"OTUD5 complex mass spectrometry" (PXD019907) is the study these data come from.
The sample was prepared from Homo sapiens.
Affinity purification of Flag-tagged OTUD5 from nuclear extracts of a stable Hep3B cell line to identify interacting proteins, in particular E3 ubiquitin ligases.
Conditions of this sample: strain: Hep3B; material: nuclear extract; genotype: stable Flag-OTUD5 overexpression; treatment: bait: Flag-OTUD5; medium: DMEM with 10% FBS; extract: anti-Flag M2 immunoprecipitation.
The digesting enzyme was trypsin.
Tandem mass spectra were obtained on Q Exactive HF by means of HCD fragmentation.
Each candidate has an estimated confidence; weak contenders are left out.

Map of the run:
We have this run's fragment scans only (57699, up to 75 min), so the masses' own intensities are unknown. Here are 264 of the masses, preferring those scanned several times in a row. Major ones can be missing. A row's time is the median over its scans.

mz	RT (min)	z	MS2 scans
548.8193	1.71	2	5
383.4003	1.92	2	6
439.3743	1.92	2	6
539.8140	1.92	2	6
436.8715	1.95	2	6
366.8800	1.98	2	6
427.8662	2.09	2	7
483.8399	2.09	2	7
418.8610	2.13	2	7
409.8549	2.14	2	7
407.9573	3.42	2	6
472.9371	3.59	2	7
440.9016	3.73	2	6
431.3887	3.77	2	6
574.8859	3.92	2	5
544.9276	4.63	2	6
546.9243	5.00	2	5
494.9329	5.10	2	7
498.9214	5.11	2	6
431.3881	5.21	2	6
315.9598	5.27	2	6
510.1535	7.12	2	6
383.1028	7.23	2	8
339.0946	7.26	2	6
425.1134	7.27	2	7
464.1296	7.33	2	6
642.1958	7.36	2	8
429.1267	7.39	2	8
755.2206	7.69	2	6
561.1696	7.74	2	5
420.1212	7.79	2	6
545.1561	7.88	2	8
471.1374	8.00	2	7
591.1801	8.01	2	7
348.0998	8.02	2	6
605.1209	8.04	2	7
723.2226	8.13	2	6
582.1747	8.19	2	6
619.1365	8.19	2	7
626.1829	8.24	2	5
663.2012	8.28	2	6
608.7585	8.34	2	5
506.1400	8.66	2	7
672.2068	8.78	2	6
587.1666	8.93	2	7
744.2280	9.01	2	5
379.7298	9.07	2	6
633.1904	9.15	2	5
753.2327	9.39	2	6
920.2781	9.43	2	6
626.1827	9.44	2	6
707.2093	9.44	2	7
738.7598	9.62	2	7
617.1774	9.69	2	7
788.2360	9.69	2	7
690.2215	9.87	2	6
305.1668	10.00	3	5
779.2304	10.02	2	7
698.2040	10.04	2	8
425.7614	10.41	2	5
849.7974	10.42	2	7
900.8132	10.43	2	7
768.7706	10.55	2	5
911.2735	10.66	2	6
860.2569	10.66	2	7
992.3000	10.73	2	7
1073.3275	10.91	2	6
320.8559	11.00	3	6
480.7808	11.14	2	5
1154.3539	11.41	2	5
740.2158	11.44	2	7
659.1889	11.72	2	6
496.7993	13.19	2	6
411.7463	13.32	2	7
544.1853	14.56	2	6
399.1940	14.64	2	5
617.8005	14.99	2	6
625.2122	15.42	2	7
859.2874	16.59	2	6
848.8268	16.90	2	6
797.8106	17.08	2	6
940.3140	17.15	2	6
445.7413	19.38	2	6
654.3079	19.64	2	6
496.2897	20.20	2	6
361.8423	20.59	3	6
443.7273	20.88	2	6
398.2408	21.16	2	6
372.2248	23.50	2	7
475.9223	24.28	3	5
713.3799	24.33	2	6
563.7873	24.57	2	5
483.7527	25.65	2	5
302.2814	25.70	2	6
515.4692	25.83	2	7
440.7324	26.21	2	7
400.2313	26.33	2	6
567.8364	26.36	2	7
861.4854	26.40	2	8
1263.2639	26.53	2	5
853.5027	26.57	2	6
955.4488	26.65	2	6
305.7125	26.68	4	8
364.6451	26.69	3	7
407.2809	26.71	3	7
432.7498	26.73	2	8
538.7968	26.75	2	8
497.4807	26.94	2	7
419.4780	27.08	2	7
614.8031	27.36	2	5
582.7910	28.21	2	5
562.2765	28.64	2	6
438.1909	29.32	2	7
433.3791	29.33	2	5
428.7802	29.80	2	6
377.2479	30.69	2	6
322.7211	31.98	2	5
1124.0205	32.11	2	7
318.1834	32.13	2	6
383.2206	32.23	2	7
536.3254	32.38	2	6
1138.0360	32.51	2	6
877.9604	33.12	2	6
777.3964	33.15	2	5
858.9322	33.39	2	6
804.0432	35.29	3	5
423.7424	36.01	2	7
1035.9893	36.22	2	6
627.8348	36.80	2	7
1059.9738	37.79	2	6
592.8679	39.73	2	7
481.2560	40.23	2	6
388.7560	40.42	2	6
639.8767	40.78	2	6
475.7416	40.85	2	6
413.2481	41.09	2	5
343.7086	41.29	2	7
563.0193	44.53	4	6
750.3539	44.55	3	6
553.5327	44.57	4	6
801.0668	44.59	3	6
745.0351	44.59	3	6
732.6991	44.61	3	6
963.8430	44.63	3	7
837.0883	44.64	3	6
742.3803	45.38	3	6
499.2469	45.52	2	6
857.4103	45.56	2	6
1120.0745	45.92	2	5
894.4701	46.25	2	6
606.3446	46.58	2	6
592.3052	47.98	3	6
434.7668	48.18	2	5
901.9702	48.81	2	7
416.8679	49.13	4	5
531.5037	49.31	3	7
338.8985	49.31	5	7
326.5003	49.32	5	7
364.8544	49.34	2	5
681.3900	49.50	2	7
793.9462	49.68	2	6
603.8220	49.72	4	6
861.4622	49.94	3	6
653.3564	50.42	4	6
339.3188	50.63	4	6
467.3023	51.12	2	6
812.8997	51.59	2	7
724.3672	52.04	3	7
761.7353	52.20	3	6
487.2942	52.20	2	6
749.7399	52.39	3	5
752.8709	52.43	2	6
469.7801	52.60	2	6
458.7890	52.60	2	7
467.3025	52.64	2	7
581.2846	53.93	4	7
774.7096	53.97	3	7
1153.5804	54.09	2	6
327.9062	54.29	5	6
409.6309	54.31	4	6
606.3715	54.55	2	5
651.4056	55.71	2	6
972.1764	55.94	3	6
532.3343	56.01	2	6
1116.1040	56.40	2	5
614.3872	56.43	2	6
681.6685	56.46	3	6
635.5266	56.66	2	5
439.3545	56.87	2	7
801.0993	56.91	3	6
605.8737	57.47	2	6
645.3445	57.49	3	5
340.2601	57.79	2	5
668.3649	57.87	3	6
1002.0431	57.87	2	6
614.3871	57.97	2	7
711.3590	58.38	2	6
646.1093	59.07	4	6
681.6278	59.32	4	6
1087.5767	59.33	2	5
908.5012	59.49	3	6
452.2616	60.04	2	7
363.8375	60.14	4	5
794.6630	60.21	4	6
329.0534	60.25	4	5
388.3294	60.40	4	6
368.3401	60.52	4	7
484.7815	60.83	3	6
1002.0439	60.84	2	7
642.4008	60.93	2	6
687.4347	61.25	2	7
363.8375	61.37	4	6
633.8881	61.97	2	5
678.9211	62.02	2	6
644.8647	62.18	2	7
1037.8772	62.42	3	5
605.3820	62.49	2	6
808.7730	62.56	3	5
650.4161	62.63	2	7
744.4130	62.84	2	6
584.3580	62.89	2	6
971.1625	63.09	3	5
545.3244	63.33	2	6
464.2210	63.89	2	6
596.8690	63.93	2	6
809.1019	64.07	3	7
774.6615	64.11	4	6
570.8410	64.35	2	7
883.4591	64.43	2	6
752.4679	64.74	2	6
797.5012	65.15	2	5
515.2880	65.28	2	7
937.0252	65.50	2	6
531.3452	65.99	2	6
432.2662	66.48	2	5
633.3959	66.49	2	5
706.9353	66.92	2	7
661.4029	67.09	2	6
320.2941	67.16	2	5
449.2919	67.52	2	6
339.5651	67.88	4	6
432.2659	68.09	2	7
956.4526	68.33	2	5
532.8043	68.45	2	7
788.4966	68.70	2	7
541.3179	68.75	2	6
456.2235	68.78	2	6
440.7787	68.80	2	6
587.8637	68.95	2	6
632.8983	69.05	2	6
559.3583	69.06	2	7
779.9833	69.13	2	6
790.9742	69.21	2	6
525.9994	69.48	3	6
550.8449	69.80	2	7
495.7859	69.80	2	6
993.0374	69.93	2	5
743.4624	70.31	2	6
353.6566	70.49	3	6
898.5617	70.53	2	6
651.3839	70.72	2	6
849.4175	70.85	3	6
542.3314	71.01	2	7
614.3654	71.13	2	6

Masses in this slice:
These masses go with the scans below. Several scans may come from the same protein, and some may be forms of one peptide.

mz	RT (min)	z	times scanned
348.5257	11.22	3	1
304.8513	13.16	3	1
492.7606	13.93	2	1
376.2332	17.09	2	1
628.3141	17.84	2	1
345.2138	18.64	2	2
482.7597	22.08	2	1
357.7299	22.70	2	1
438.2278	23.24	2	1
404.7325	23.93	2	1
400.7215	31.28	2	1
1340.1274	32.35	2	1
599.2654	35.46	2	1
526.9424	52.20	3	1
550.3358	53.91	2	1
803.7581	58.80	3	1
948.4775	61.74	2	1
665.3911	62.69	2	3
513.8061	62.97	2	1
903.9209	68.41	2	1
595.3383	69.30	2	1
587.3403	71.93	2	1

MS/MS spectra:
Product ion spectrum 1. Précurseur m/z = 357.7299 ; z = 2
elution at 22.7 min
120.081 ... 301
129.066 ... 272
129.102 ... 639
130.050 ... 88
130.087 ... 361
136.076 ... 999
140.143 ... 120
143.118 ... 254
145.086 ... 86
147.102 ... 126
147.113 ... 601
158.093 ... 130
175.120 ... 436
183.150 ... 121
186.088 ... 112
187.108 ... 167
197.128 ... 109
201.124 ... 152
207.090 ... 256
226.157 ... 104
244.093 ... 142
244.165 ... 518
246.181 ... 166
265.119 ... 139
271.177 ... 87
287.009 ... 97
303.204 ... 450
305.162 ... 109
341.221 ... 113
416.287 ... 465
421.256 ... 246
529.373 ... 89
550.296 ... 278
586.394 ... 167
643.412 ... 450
Peak labels: b2 (129.07), y1-18 (129.10), y1-17 (130.09), y1 (147.11), a3 (158.09), b3 (186.09), y2 (246.18), y3 (303.20), int(GGII) (341.22), y4 (416.29), y5 (529.37), y6 (586.39), y7 (643.41)
Ranking:
- AGGIIGVK | very high
Source protein: Heterogeneous nuclear ribonucleoprotein K (HNRNPK, P61978)

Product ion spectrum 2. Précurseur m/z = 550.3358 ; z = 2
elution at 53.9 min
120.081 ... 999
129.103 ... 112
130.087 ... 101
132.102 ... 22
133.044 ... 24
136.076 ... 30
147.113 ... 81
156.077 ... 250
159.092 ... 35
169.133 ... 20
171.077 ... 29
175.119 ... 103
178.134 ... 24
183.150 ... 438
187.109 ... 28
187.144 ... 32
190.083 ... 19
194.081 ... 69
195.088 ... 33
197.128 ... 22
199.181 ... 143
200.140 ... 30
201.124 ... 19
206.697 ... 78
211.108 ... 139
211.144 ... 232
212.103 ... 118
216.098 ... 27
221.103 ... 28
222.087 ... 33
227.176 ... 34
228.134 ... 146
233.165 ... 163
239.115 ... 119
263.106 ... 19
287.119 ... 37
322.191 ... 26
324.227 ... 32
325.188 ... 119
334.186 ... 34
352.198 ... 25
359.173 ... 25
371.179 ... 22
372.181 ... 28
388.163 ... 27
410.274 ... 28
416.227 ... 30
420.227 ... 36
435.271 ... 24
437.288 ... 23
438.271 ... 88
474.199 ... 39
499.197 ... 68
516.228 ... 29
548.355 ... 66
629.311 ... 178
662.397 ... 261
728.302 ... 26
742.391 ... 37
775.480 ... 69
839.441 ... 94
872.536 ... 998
Peak labels: imm(F) (120.08), y1 (175.12), int(PI-28) (183.15), int(LI-28) (199.18), a2 (200.14), b2-17 (211.11), int(PI) (211.14), int(LI) (227.18), b2 (228.13), y2 (322.19), b3 (325.19), a4 (410.27), y3 (435.27), b4 (438.27), y4 (548.36), y5 (662.40), y6 (775.48), y7 (872.54)
Ranking:
- VQPINLIFR | very high
Source protein: Small nuclear ribonucleoprotein E (SNRPE, P62304)

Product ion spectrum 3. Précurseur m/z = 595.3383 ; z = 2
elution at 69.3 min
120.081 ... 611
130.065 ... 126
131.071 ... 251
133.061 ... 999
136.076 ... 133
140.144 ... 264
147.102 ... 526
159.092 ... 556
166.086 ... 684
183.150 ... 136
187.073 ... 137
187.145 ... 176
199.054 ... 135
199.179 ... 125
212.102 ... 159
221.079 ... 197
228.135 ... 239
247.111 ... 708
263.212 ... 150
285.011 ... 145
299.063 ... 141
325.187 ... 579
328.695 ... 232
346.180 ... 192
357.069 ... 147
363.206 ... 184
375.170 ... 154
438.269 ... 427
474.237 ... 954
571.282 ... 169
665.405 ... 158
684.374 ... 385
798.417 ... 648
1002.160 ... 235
Peak labels: imm(F) (120.08), y1 (166.09), b2 (247.11), int(VQP) (325.19), b3 (346.18), int(M(+15.99)VQ) (375.17), int(VQPI) (438.27), b4 (474.24), b5 (571.28), b6 (684.37), b7 (798.42)
Ranking:
- VM(+15.99)VQPINLIF | very high
Source protein: Small nuclear ribonucleoprotein E (SNRPE, P62304)

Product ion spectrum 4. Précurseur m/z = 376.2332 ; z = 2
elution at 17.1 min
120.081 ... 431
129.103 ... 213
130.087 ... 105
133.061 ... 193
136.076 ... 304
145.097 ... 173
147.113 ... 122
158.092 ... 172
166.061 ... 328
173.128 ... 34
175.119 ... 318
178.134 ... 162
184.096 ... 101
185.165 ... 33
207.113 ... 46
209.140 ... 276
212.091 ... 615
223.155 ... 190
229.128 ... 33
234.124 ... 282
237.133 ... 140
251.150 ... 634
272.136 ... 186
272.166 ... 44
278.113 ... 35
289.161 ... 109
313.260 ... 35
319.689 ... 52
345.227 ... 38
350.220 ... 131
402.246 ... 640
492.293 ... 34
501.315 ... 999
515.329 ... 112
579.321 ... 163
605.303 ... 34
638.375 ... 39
Peak labels: y1-17 (158.09), y1 (175.12), a2 (209.14), b2 (237.13), y3-17 (272.14), y3 (289.16), b3 (350.22), y4 (402.25), y5 (515.33)
Ranking:
- VHILGGR | moderate
Source protein: Kelch-like protein 35 (KLHL35, Q6PF15), if the peptide is right

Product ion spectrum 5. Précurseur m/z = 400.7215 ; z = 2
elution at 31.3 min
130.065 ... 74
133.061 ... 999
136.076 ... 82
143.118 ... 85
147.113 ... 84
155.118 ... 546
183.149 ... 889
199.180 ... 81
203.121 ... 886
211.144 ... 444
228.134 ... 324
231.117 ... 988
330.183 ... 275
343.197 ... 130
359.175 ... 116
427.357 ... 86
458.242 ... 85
Peak labels: y1 (133.06), int(PI-28) (183.15), a2 (203.12), int(PI) (211.14), y2-18 (228.13), b2 (231.12), b3 (330.18), y3 (343.20), int(MVQ) (359.18), b4 (458.24)
Ranking:
- VMVQPIN | high
Source protein: Small nuclear ribonucleoprotein E (SNRPE, P62304)

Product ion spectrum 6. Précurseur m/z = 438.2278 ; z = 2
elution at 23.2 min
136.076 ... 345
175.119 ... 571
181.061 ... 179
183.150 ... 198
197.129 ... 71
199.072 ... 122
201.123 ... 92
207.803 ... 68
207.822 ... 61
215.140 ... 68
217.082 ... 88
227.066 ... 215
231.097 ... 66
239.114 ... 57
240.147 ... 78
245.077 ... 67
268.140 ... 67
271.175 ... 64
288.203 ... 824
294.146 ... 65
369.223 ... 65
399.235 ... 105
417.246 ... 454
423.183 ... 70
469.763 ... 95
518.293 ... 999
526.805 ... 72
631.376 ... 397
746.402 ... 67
Peak labels: y1 (175.12), int(LT-18) (197.13), int(LT) (215.14), a2 (217.08), b2-18 (227.07), int(TE) (231.10), b2 (245.08), y2-17 (271.18), y2 (288.20), y3-18 (399.24), y3 (417.25), y4 (518.29), y5 (631.38), y6 (746.40)
Ranking:
- EDLTEIR | very high
Source protein: Large ribosomal subunit protein uL10 (RPLP0, P05388) (or a close relative)

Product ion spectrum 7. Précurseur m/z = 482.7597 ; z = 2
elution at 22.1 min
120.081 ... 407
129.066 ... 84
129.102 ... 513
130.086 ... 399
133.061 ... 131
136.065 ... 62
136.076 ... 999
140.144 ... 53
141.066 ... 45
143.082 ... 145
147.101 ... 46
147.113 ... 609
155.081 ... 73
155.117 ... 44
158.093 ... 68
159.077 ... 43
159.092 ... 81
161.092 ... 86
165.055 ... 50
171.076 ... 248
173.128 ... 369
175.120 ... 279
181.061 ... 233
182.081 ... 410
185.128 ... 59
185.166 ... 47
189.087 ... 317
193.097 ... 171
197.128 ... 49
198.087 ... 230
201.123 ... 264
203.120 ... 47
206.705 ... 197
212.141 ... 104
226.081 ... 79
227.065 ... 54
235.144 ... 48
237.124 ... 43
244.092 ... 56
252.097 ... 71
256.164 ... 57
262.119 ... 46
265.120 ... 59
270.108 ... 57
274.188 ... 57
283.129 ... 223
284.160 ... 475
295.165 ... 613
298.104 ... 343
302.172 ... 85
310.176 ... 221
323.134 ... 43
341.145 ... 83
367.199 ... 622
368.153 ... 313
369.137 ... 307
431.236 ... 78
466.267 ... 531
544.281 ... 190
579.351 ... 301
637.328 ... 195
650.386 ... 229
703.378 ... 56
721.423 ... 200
Peak labels: y1-18 (129.10), y1-17 (130.09), imm(Y) (136.08), int(AA) (143.08), y1 (147.11), int(AI) (185.13), b2-18 (226.08), b2-17 (227.07), b2 (244.09), int(AAI) (256.16), b3-17 (298.10), y2 (310.18), y3 (367.20), b4-18 (368.15), b4-17 (369.14), y4 (466.27), y5 (579.35), b7-18 (637.33), y6 (650.39), y7 (721.42)
Ranking:
- QDAAIVGYK | very high
Source protein: Profilin-1 (PFN1, P07737)

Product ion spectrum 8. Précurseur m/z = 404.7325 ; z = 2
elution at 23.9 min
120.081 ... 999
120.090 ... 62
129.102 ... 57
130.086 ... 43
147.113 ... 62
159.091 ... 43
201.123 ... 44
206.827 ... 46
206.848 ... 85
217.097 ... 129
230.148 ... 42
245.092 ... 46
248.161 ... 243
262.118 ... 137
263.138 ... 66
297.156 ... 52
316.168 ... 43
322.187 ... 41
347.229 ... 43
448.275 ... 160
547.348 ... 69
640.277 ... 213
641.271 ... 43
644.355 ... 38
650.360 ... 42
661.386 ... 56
Peak labels: imm(F) (120.08), y1-18 (129.10), y1-17 (130.09), y1 (147.11), int(VT) (201.12), y2-18 (230.15), b2-17 (245.09), y2 (248.16), b2 (262.12), y6-18^2 (322.19), y3 (347.23), y4 (448.28), y5 (547.35), y6-17 (644.36), y6 (661.39)
Ranking:
- FNVTVTK | very high
Source protein: Profilin-1 (PFN1, P07737)

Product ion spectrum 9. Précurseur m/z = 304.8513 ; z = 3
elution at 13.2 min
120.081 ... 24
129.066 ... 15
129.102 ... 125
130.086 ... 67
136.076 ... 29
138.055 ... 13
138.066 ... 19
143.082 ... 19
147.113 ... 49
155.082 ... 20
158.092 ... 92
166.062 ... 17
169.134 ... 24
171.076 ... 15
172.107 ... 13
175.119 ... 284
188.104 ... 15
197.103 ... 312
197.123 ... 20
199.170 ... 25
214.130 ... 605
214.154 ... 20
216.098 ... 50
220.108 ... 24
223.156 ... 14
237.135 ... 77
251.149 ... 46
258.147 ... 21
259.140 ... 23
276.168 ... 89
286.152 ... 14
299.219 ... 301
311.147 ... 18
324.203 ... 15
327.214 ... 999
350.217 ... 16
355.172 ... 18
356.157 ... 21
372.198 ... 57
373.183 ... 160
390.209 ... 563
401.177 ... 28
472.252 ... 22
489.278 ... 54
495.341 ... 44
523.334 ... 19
Peak labels: y1-17 (158.09), y1 (175.12), int(NT-28) (188.10), b2-17 (197.10), b2 (214.13), int(NT) (216.10), y2-17 (259.14), y2 (276.17), a3 (299.22), b3 (327.21), y3-18 (372.20), y3-17 (373.18), y3 (390.21), y4-17 (472.25), y4 (489.28), a5 (495.34), b5 (523.33)
Ranking:
- GRIPVNTR | very high
Source protein: Dihydrolipoyl dehydrogenase, mitochondrial (DLD, P09622)

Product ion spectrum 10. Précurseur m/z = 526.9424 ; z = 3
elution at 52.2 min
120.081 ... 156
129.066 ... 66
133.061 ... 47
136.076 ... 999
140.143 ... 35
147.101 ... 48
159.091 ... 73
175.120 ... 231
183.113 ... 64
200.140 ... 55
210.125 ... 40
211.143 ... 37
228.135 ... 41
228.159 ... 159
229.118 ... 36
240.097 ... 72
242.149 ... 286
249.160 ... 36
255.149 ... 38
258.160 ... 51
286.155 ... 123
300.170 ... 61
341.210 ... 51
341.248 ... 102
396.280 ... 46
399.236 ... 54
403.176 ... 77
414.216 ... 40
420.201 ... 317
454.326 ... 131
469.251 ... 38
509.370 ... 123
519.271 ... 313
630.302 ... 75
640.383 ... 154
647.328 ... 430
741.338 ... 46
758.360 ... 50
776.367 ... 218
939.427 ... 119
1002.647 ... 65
Peak labels: imm(Y) (136.08), imm(W) (159.09), y1 (175.12), int(QV-28) (200.14), int(QV) (228.14), b2 (242.15), int(VW-28) (258.16), int(VW) (286.16), int(WL) (300.17), int(VWL) (399.24), y3-17 (403.18), int(QVW) (414.22), y3 (420.20), y4 (519.27), y5-17 (630.30), b5 (640.38), y5 (647.33), y6-18 (758.36), y6 (776.37), y7 (939.43)
Ranking:
- IQVWLYEQVNMR | very high
Source protein: Small nuclear ribonucleoprotein E (SNRPE, P62304)

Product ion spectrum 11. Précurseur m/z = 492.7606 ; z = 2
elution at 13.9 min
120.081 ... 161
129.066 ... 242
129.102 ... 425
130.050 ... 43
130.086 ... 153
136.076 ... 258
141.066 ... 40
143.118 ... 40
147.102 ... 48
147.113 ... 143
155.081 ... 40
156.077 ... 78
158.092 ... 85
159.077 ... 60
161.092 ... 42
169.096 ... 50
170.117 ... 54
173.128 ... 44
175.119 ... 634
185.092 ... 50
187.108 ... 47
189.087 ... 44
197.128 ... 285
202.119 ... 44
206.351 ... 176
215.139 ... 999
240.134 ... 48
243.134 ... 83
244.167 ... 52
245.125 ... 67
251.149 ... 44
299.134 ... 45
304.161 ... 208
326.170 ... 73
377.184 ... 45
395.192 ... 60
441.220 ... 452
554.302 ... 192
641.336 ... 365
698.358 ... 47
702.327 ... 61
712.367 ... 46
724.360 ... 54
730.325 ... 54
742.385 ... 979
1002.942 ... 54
Peak labels: y1-17 (158.09), int(TS-28) (161.09), y1 (175.12), int(TS) (189.09), a2 (215.14), b2 (243.13), int(LH) (251.15), y2 (304.16), b3-18 (326.17), y3 (441.22), y4 (554.30), y5 (641.34), y6 (742.39)
Ranking:
- EITSLHER | very high
Source protein: Nucleoprotein TPR (TPR, P12270)

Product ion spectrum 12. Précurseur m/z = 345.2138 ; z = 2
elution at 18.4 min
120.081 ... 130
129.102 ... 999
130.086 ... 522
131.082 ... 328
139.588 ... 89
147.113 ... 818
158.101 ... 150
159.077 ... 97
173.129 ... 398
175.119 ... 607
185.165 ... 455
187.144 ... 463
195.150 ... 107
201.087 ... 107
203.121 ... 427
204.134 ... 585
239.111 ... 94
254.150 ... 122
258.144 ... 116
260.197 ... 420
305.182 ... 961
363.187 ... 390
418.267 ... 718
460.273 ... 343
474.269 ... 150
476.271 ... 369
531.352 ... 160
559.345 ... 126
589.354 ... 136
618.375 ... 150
Peak labels: y1-18 (129.10), y1-17 (130.09), a2 (131.08), y1 (147.11), b2 (159.08), y2 (204.13), b3-18 (254.15), y3 (305.18), y4 (418.27), y5 (531.35)
Ranking:
- ASILTGK | very high
Source protein: N-acetylglucosamine-6-sulfatase (GNS, P15586)

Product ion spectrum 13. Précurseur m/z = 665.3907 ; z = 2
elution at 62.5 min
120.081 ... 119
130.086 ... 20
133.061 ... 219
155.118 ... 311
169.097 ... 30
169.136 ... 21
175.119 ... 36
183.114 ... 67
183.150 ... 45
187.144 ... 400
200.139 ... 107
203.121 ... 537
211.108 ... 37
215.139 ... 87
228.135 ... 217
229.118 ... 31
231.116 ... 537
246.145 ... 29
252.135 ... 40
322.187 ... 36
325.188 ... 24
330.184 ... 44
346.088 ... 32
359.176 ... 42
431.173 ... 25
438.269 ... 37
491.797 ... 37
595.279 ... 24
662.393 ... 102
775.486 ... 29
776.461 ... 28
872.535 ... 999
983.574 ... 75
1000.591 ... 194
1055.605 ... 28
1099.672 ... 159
Relative to scan 2, this peptide measures about 230.11 Da heavier. Recurring here: scan 2's y1, y2, y5, y6 and y7.
Peak labels: imm(F) (120.08), y1 (175.12), int(VQ-28) (200.14), a2 (203.12), int(VQ) (228.14), b2 (231.12), y2 (322.19), int(VQP) (325.19), b3 (330.18), int(MVQ) (359.18), int(VQPI) (438.27), y5 (662.39), y6 (775.49), y7 (872.54), y8-17 (983.57), y8 (1000.59), y9 (1099.67)
Ranking:
- VMVQPINLIFR | very high
Source protein: Small nuclear ribonucleoprotein E (SNRPE, P62304)

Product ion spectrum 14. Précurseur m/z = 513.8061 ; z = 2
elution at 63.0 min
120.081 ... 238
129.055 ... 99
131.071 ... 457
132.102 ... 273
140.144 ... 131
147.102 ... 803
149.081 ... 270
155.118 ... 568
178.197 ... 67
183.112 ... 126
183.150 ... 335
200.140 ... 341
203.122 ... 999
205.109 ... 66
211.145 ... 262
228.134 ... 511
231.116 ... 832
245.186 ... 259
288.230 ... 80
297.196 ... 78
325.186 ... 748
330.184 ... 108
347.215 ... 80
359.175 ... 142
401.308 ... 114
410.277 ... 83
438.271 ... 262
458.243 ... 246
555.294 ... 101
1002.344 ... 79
Relative to scan 5, this peptide measures about 226.17 Da heavier. Recurring here: scan 5's b2, b3 and b4.
Peak labels: y1 (132.10), a2 (203.12), b2 (231.12), y2 (245.19), int(VQP) (325.19), b3 (330.18), int(MVQ) (359.18), int(VQPI) (438.27), b4 (458.24), b5 (555.29)
Ranking:
- VMVQPINLI | very high
Source protein: Small nuclear ribonucleoprotein E (SNRPE, P62304)

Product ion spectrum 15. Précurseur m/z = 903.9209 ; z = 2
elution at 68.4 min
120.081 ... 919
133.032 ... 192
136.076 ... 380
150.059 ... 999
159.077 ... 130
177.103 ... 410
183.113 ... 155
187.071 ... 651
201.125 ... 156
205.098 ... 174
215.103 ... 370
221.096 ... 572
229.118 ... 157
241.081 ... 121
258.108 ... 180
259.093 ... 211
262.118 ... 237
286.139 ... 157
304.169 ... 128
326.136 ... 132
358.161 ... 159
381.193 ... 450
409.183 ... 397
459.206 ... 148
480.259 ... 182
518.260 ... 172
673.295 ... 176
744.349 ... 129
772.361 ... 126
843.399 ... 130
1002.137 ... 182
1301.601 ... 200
Peak labels: imm(F) (120.08), imm(Y) (136.08), y1 (150.06), int(DA-28) (159.08), a2 (177.10), int(DA) (187.07), b2 (205.10), int(VD) (215.10), y2 (221.10), int(VE) (229.12), int(EE-18) (241.08), int(DAA) (258.11), int(EE) (259.09), b3 (262.12), int(VDA) (286.14), int(VEE) (358.16), a4 (381.19), b4 (409.18), int(TVEE) (459.21), b7 (772.36), b8 (843.40), b12 (1301.60)
Ranking:
- GFGFVTYATVEEVDAAM | very high
Source protein: Heterogeneous nuclear ribonucleoprotein A1 (HNRNPA1, P09651) (or a close relative)

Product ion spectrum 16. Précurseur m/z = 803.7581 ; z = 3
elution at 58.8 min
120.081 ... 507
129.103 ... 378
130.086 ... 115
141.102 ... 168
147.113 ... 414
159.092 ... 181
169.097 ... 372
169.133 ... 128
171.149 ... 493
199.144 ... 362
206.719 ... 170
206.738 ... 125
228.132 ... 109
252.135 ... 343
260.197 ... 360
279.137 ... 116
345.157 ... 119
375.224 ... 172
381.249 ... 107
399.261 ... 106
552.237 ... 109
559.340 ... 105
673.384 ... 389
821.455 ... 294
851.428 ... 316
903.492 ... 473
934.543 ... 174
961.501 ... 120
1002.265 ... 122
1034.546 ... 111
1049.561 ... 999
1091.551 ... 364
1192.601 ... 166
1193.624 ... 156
Peak labels: y1-18 (129.10), y1-17 (130.09), int(PA-28) (141.10), y1 (147.11), int(PA) (169.10), a2 (171.15), b2 (199.14), y2 (260.20), int(VMN) (345.16), y3 (375.22), b4-18 (381.25), b4 (399.26), y5 (559.34), y6 (673.38), b8 (821.46), y8 (903.49), b9 (934.54), y9 (1034.55), b10 (1049.56), y10 (1091.55), y11 (1192.60)
Ranking:
- VVVTVHGEIDPATGMVMNLADLK | very high
Source protein: 6-pyruvoyl tetrahydrobiopterin synthase (PTS, Q03393)

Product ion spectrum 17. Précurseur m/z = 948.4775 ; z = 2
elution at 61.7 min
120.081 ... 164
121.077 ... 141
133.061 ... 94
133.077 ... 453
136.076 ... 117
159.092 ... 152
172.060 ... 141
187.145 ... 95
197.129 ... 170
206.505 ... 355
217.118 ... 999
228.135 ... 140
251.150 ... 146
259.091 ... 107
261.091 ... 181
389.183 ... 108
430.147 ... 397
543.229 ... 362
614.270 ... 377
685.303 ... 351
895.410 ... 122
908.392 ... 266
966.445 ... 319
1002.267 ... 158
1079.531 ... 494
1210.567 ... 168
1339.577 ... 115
Peak labels: y2 (217.12), b2 (251.15), b8 (895.41), b9 (966.45), b10 (1079.53), b11 (1210.57)
Ranking:
- HLEGLSEEAIMELNLPT | high
Source protein: Phosphoglycerate mutase 1 (PGAM1, P18669)

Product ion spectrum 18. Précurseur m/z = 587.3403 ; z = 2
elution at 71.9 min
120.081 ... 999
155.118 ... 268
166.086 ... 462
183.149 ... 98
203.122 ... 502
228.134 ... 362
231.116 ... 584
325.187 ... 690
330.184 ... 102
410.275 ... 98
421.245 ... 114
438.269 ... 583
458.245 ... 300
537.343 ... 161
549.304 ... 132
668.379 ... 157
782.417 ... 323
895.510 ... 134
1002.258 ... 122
Against scan 3, this peptide measures about 16.00 Da lighter. The peaks in common include scan 3's y1. Shifted by that mass: scan 3's b2 to 231.12, b3 to 330.18, b4 to 458.25, b6 to 668.38, b7 to 782.42.
Peak labels: imm(F) (120.08), y1 (166.09), a2 (203.12), int(VQ) (228.13), b2 (231.12), int(VQP) (325.19), b3 (330.18), int(VQPI) (438.27), b4 (458.25), b6 (668.38), b7 (782.42), b8 (895.51)
Ranking:
- VMVQPINLIF | very high
Source protein: Small nuclear ribonucleoprotein E (SNRPE, P62304)

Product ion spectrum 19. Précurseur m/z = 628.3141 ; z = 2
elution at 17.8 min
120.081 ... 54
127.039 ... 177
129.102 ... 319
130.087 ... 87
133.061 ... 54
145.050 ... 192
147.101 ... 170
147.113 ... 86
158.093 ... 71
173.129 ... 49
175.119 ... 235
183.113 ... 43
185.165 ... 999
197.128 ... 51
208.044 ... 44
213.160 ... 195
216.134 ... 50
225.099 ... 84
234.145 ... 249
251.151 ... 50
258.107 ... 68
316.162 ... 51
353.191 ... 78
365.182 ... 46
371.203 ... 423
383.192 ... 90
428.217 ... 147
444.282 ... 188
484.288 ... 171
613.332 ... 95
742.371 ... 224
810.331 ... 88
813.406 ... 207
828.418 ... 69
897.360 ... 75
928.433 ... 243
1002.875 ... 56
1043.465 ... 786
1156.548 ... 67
Peak labels: y1-18 (129.10), y1-17 (130.09), y1 (147.11), a2 (185.17), b2 (213.16), y2-18 (216.13), int(HS) (225.10), y2 (234.15), int(IH) (251.15), y3-18 (353.19), y3 (371.20), y4 (484.29), y5 (613.33), y6 (742.37), y7 (813.41), y8 (928.43), y9 (1043.47), y10 (1156.55)
Ranking:
- VLDDAEEIHSK | very high
Source protein: Small nuclear ribonucleoprotein E (SNRPE, P62304)

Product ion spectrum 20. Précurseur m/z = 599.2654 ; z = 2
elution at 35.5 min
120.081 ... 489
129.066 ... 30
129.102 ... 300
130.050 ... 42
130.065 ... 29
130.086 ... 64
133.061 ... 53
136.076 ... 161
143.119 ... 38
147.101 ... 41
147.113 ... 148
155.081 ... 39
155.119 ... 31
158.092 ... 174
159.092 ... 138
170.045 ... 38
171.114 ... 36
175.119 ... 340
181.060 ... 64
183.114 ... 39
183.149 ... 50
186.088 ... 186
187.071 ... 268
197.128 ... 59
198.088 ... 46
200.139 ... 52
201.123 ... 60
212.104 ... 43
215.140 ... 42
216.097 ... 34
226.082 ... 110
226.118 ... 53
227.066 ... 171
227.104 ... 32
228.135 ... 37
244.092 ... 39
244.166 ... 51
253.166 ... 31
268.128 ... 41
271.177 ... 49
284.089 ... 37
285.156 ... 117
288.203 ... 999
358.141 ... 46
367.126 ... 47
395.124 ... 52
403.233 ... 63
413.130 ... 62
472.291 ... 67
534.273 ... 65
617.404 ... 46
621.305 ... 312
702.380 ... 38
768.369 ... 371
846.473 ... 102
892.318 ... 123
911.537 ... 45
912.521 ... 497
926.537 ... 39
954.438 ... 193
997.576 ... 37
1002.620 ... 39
Peak labels: imm(F) (120.08), y1-17 (158.09), y1 (175.12), int(GE) (187.07), a2 (216.10), b2-18 (226.08), b2-17 (227.07), b2 (244.09), y2-17 (271.18), b3-17 (284.09), y2 (288.20), y3 (403.23), b4-17 (413.13), y4 (534.27), y5 (621.31), y6 (768.37), b8-18 (892.32), y8 (954.44)
Ranking:
- QDGEFSMDLR | very high
Source protein: Profilin-1 (PFN1, P07737)

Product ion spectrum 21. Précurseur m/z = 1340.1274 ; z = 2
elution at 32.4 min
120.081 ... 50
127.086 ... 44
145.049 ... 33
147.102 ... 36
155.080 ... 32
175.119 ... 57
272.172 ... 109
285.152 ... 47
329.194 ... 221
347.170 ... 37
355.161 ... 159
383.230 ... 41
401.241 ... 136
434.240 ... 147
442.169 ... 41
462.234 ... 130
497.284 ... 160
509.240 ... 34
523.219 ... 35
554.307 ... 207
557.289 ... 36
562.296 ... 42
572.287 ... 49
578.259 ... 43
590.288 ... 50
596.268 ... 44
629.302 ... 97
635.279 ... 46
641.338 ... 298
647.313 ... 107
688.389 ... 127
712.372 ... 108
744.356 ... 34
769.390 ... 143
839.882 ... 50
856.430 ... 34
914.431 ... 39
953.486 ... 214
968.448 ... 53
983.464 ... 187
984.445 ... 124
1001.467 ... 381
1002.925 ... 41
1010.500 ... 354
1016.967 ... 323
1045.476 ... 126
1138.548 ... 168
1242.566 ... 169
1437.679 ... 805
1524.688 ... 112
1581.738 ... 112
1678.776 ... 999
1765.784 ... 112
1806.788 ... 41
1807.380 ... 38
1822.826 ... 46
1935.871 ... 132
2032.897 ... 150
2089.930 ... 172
Peak labels: imm(F) (120.08), int(GP-28) (127.09), int(GP) (155.08), y1 (175.12), y2 (272.17), y3 (329.19), a5 (434.24), b5 (462.23), y5 (497.28), y6 (554.31), a6 (562.30), b6-18 (572.29), b6 (590.29), b7-18 (629.30), y7 (641.34), b7 (647.31), y8 (712.37), b8 (744.36), y9 (769.39), y10 (856.43), y11 (953.49), y22^2 (968.45), y12 (1010.50), y23^2 (1016.97), y24^2 (1045.48), y13 (1138.55), b17-17 (1524.69), b20-17 (1806.79), y22 (1935.87), y24 (2089.93)
Ranking:
- GFSGLQGPPGPPGSPGEQGPSGASGPAGPR with a sodium ion in place of a proton (+21.982 Da); the site is not settled | high
Source protein: Collagen alpha-1(I) chain (COL1A1, P02452)

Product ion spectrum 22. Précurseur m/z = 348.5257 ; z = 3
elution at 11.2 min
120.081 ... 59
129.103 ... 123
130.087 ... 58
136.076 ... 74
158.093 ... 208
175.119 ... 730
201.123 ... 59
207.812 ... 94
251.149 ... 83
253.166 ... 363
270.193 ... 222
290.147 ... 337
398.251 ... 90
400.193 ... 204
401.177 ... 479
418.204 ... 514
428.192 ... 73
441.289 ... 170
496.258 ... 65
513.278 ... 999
Peak labels: y1-17 (158.09), y1 (175.12), b2-17 (253.17), b2 (270.19), y2 (290.15), b3 (398.25), y3-18 (400.19), y3-17 (401.18), y3 (418.20), b4 (513.28)
Ranking:
- LRQDLQDR | very high
Source protein: Nucleoprotein TPR (TPR, P12270)

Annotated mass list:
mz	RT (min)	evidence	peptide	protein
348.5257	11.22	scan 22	LRQDLQDR	TPR
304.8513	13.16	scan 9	GRIPVNTR	DLD
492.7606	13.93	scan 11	EITSLHER	TPR
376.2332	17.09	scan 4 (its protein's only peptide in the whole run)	VHILGGR (uncertain)	KLHL35, if the peptide is right (rests on one peptide)
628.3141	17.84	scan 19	VLDDAEEIHSK	SNRPE
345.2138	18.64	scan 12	ASILTGK	GNS
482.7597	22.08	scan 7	QDAAIVGYK	PFN1
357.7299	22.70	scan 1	AGGIIGVK	HNRNPK
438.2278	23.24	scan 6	EDLTEIR	RPLP0 (or a close relative)
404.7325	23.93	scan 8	FNVTVTK	PFN1
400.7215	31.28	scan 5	VMVQPIN	SNRPE
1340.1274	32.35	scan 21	GFSGLQGPPGPPGSPGEQGPSGASGPAGPR plus a sodium ion in place of a proton (+21.982 Da), site not determined	COL1A1
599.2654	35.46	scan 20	QDGEFSMDLR	PFN1
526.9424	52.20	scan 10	IQVWLYEQVNMR	SNRPE
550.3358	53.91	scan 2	VQPINLIFR	SNRPE
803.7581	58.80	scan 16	VVVTVHGEIDPATGMVMNLADLK	PTS
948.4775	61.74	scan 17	HLEGLSEEAIMELNLPT	PGAM1
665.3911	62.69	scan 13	VMVQPINLIFR	SNRPE
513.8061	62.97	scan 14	VMVQPINLI	SNRPE
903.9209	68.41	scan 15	GFGFVTYATVEEVDAAM	HNRNPA1 (or a close relative)
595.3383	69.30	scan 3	VM(+15.99)VQPINLIF	SNRPE
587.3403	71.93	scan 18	VMVQPINLIF	SNRPE

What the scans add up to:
- Scans 2, 3, 5, 10, 13, 14, 18 and 19: 7 peptides of Small nuclear ribonucleoprotein E (SNRPE, P62304). These scans cover residues 13-23, 31-42 and 57-67 of its 92 residues.
- Scans 7, 8 and 20: 3 peptides of Profilin-1 (PFN1, P07737). These scans cover residues 18-26, 80-89 and 99-105 of its 140 residues.
- Scans 11 and 22: 2 peptides of Nucleoprotein TPR (TPR, P12270). These scans cover residues 738-745 and 1528-1535 of its 2363 residues.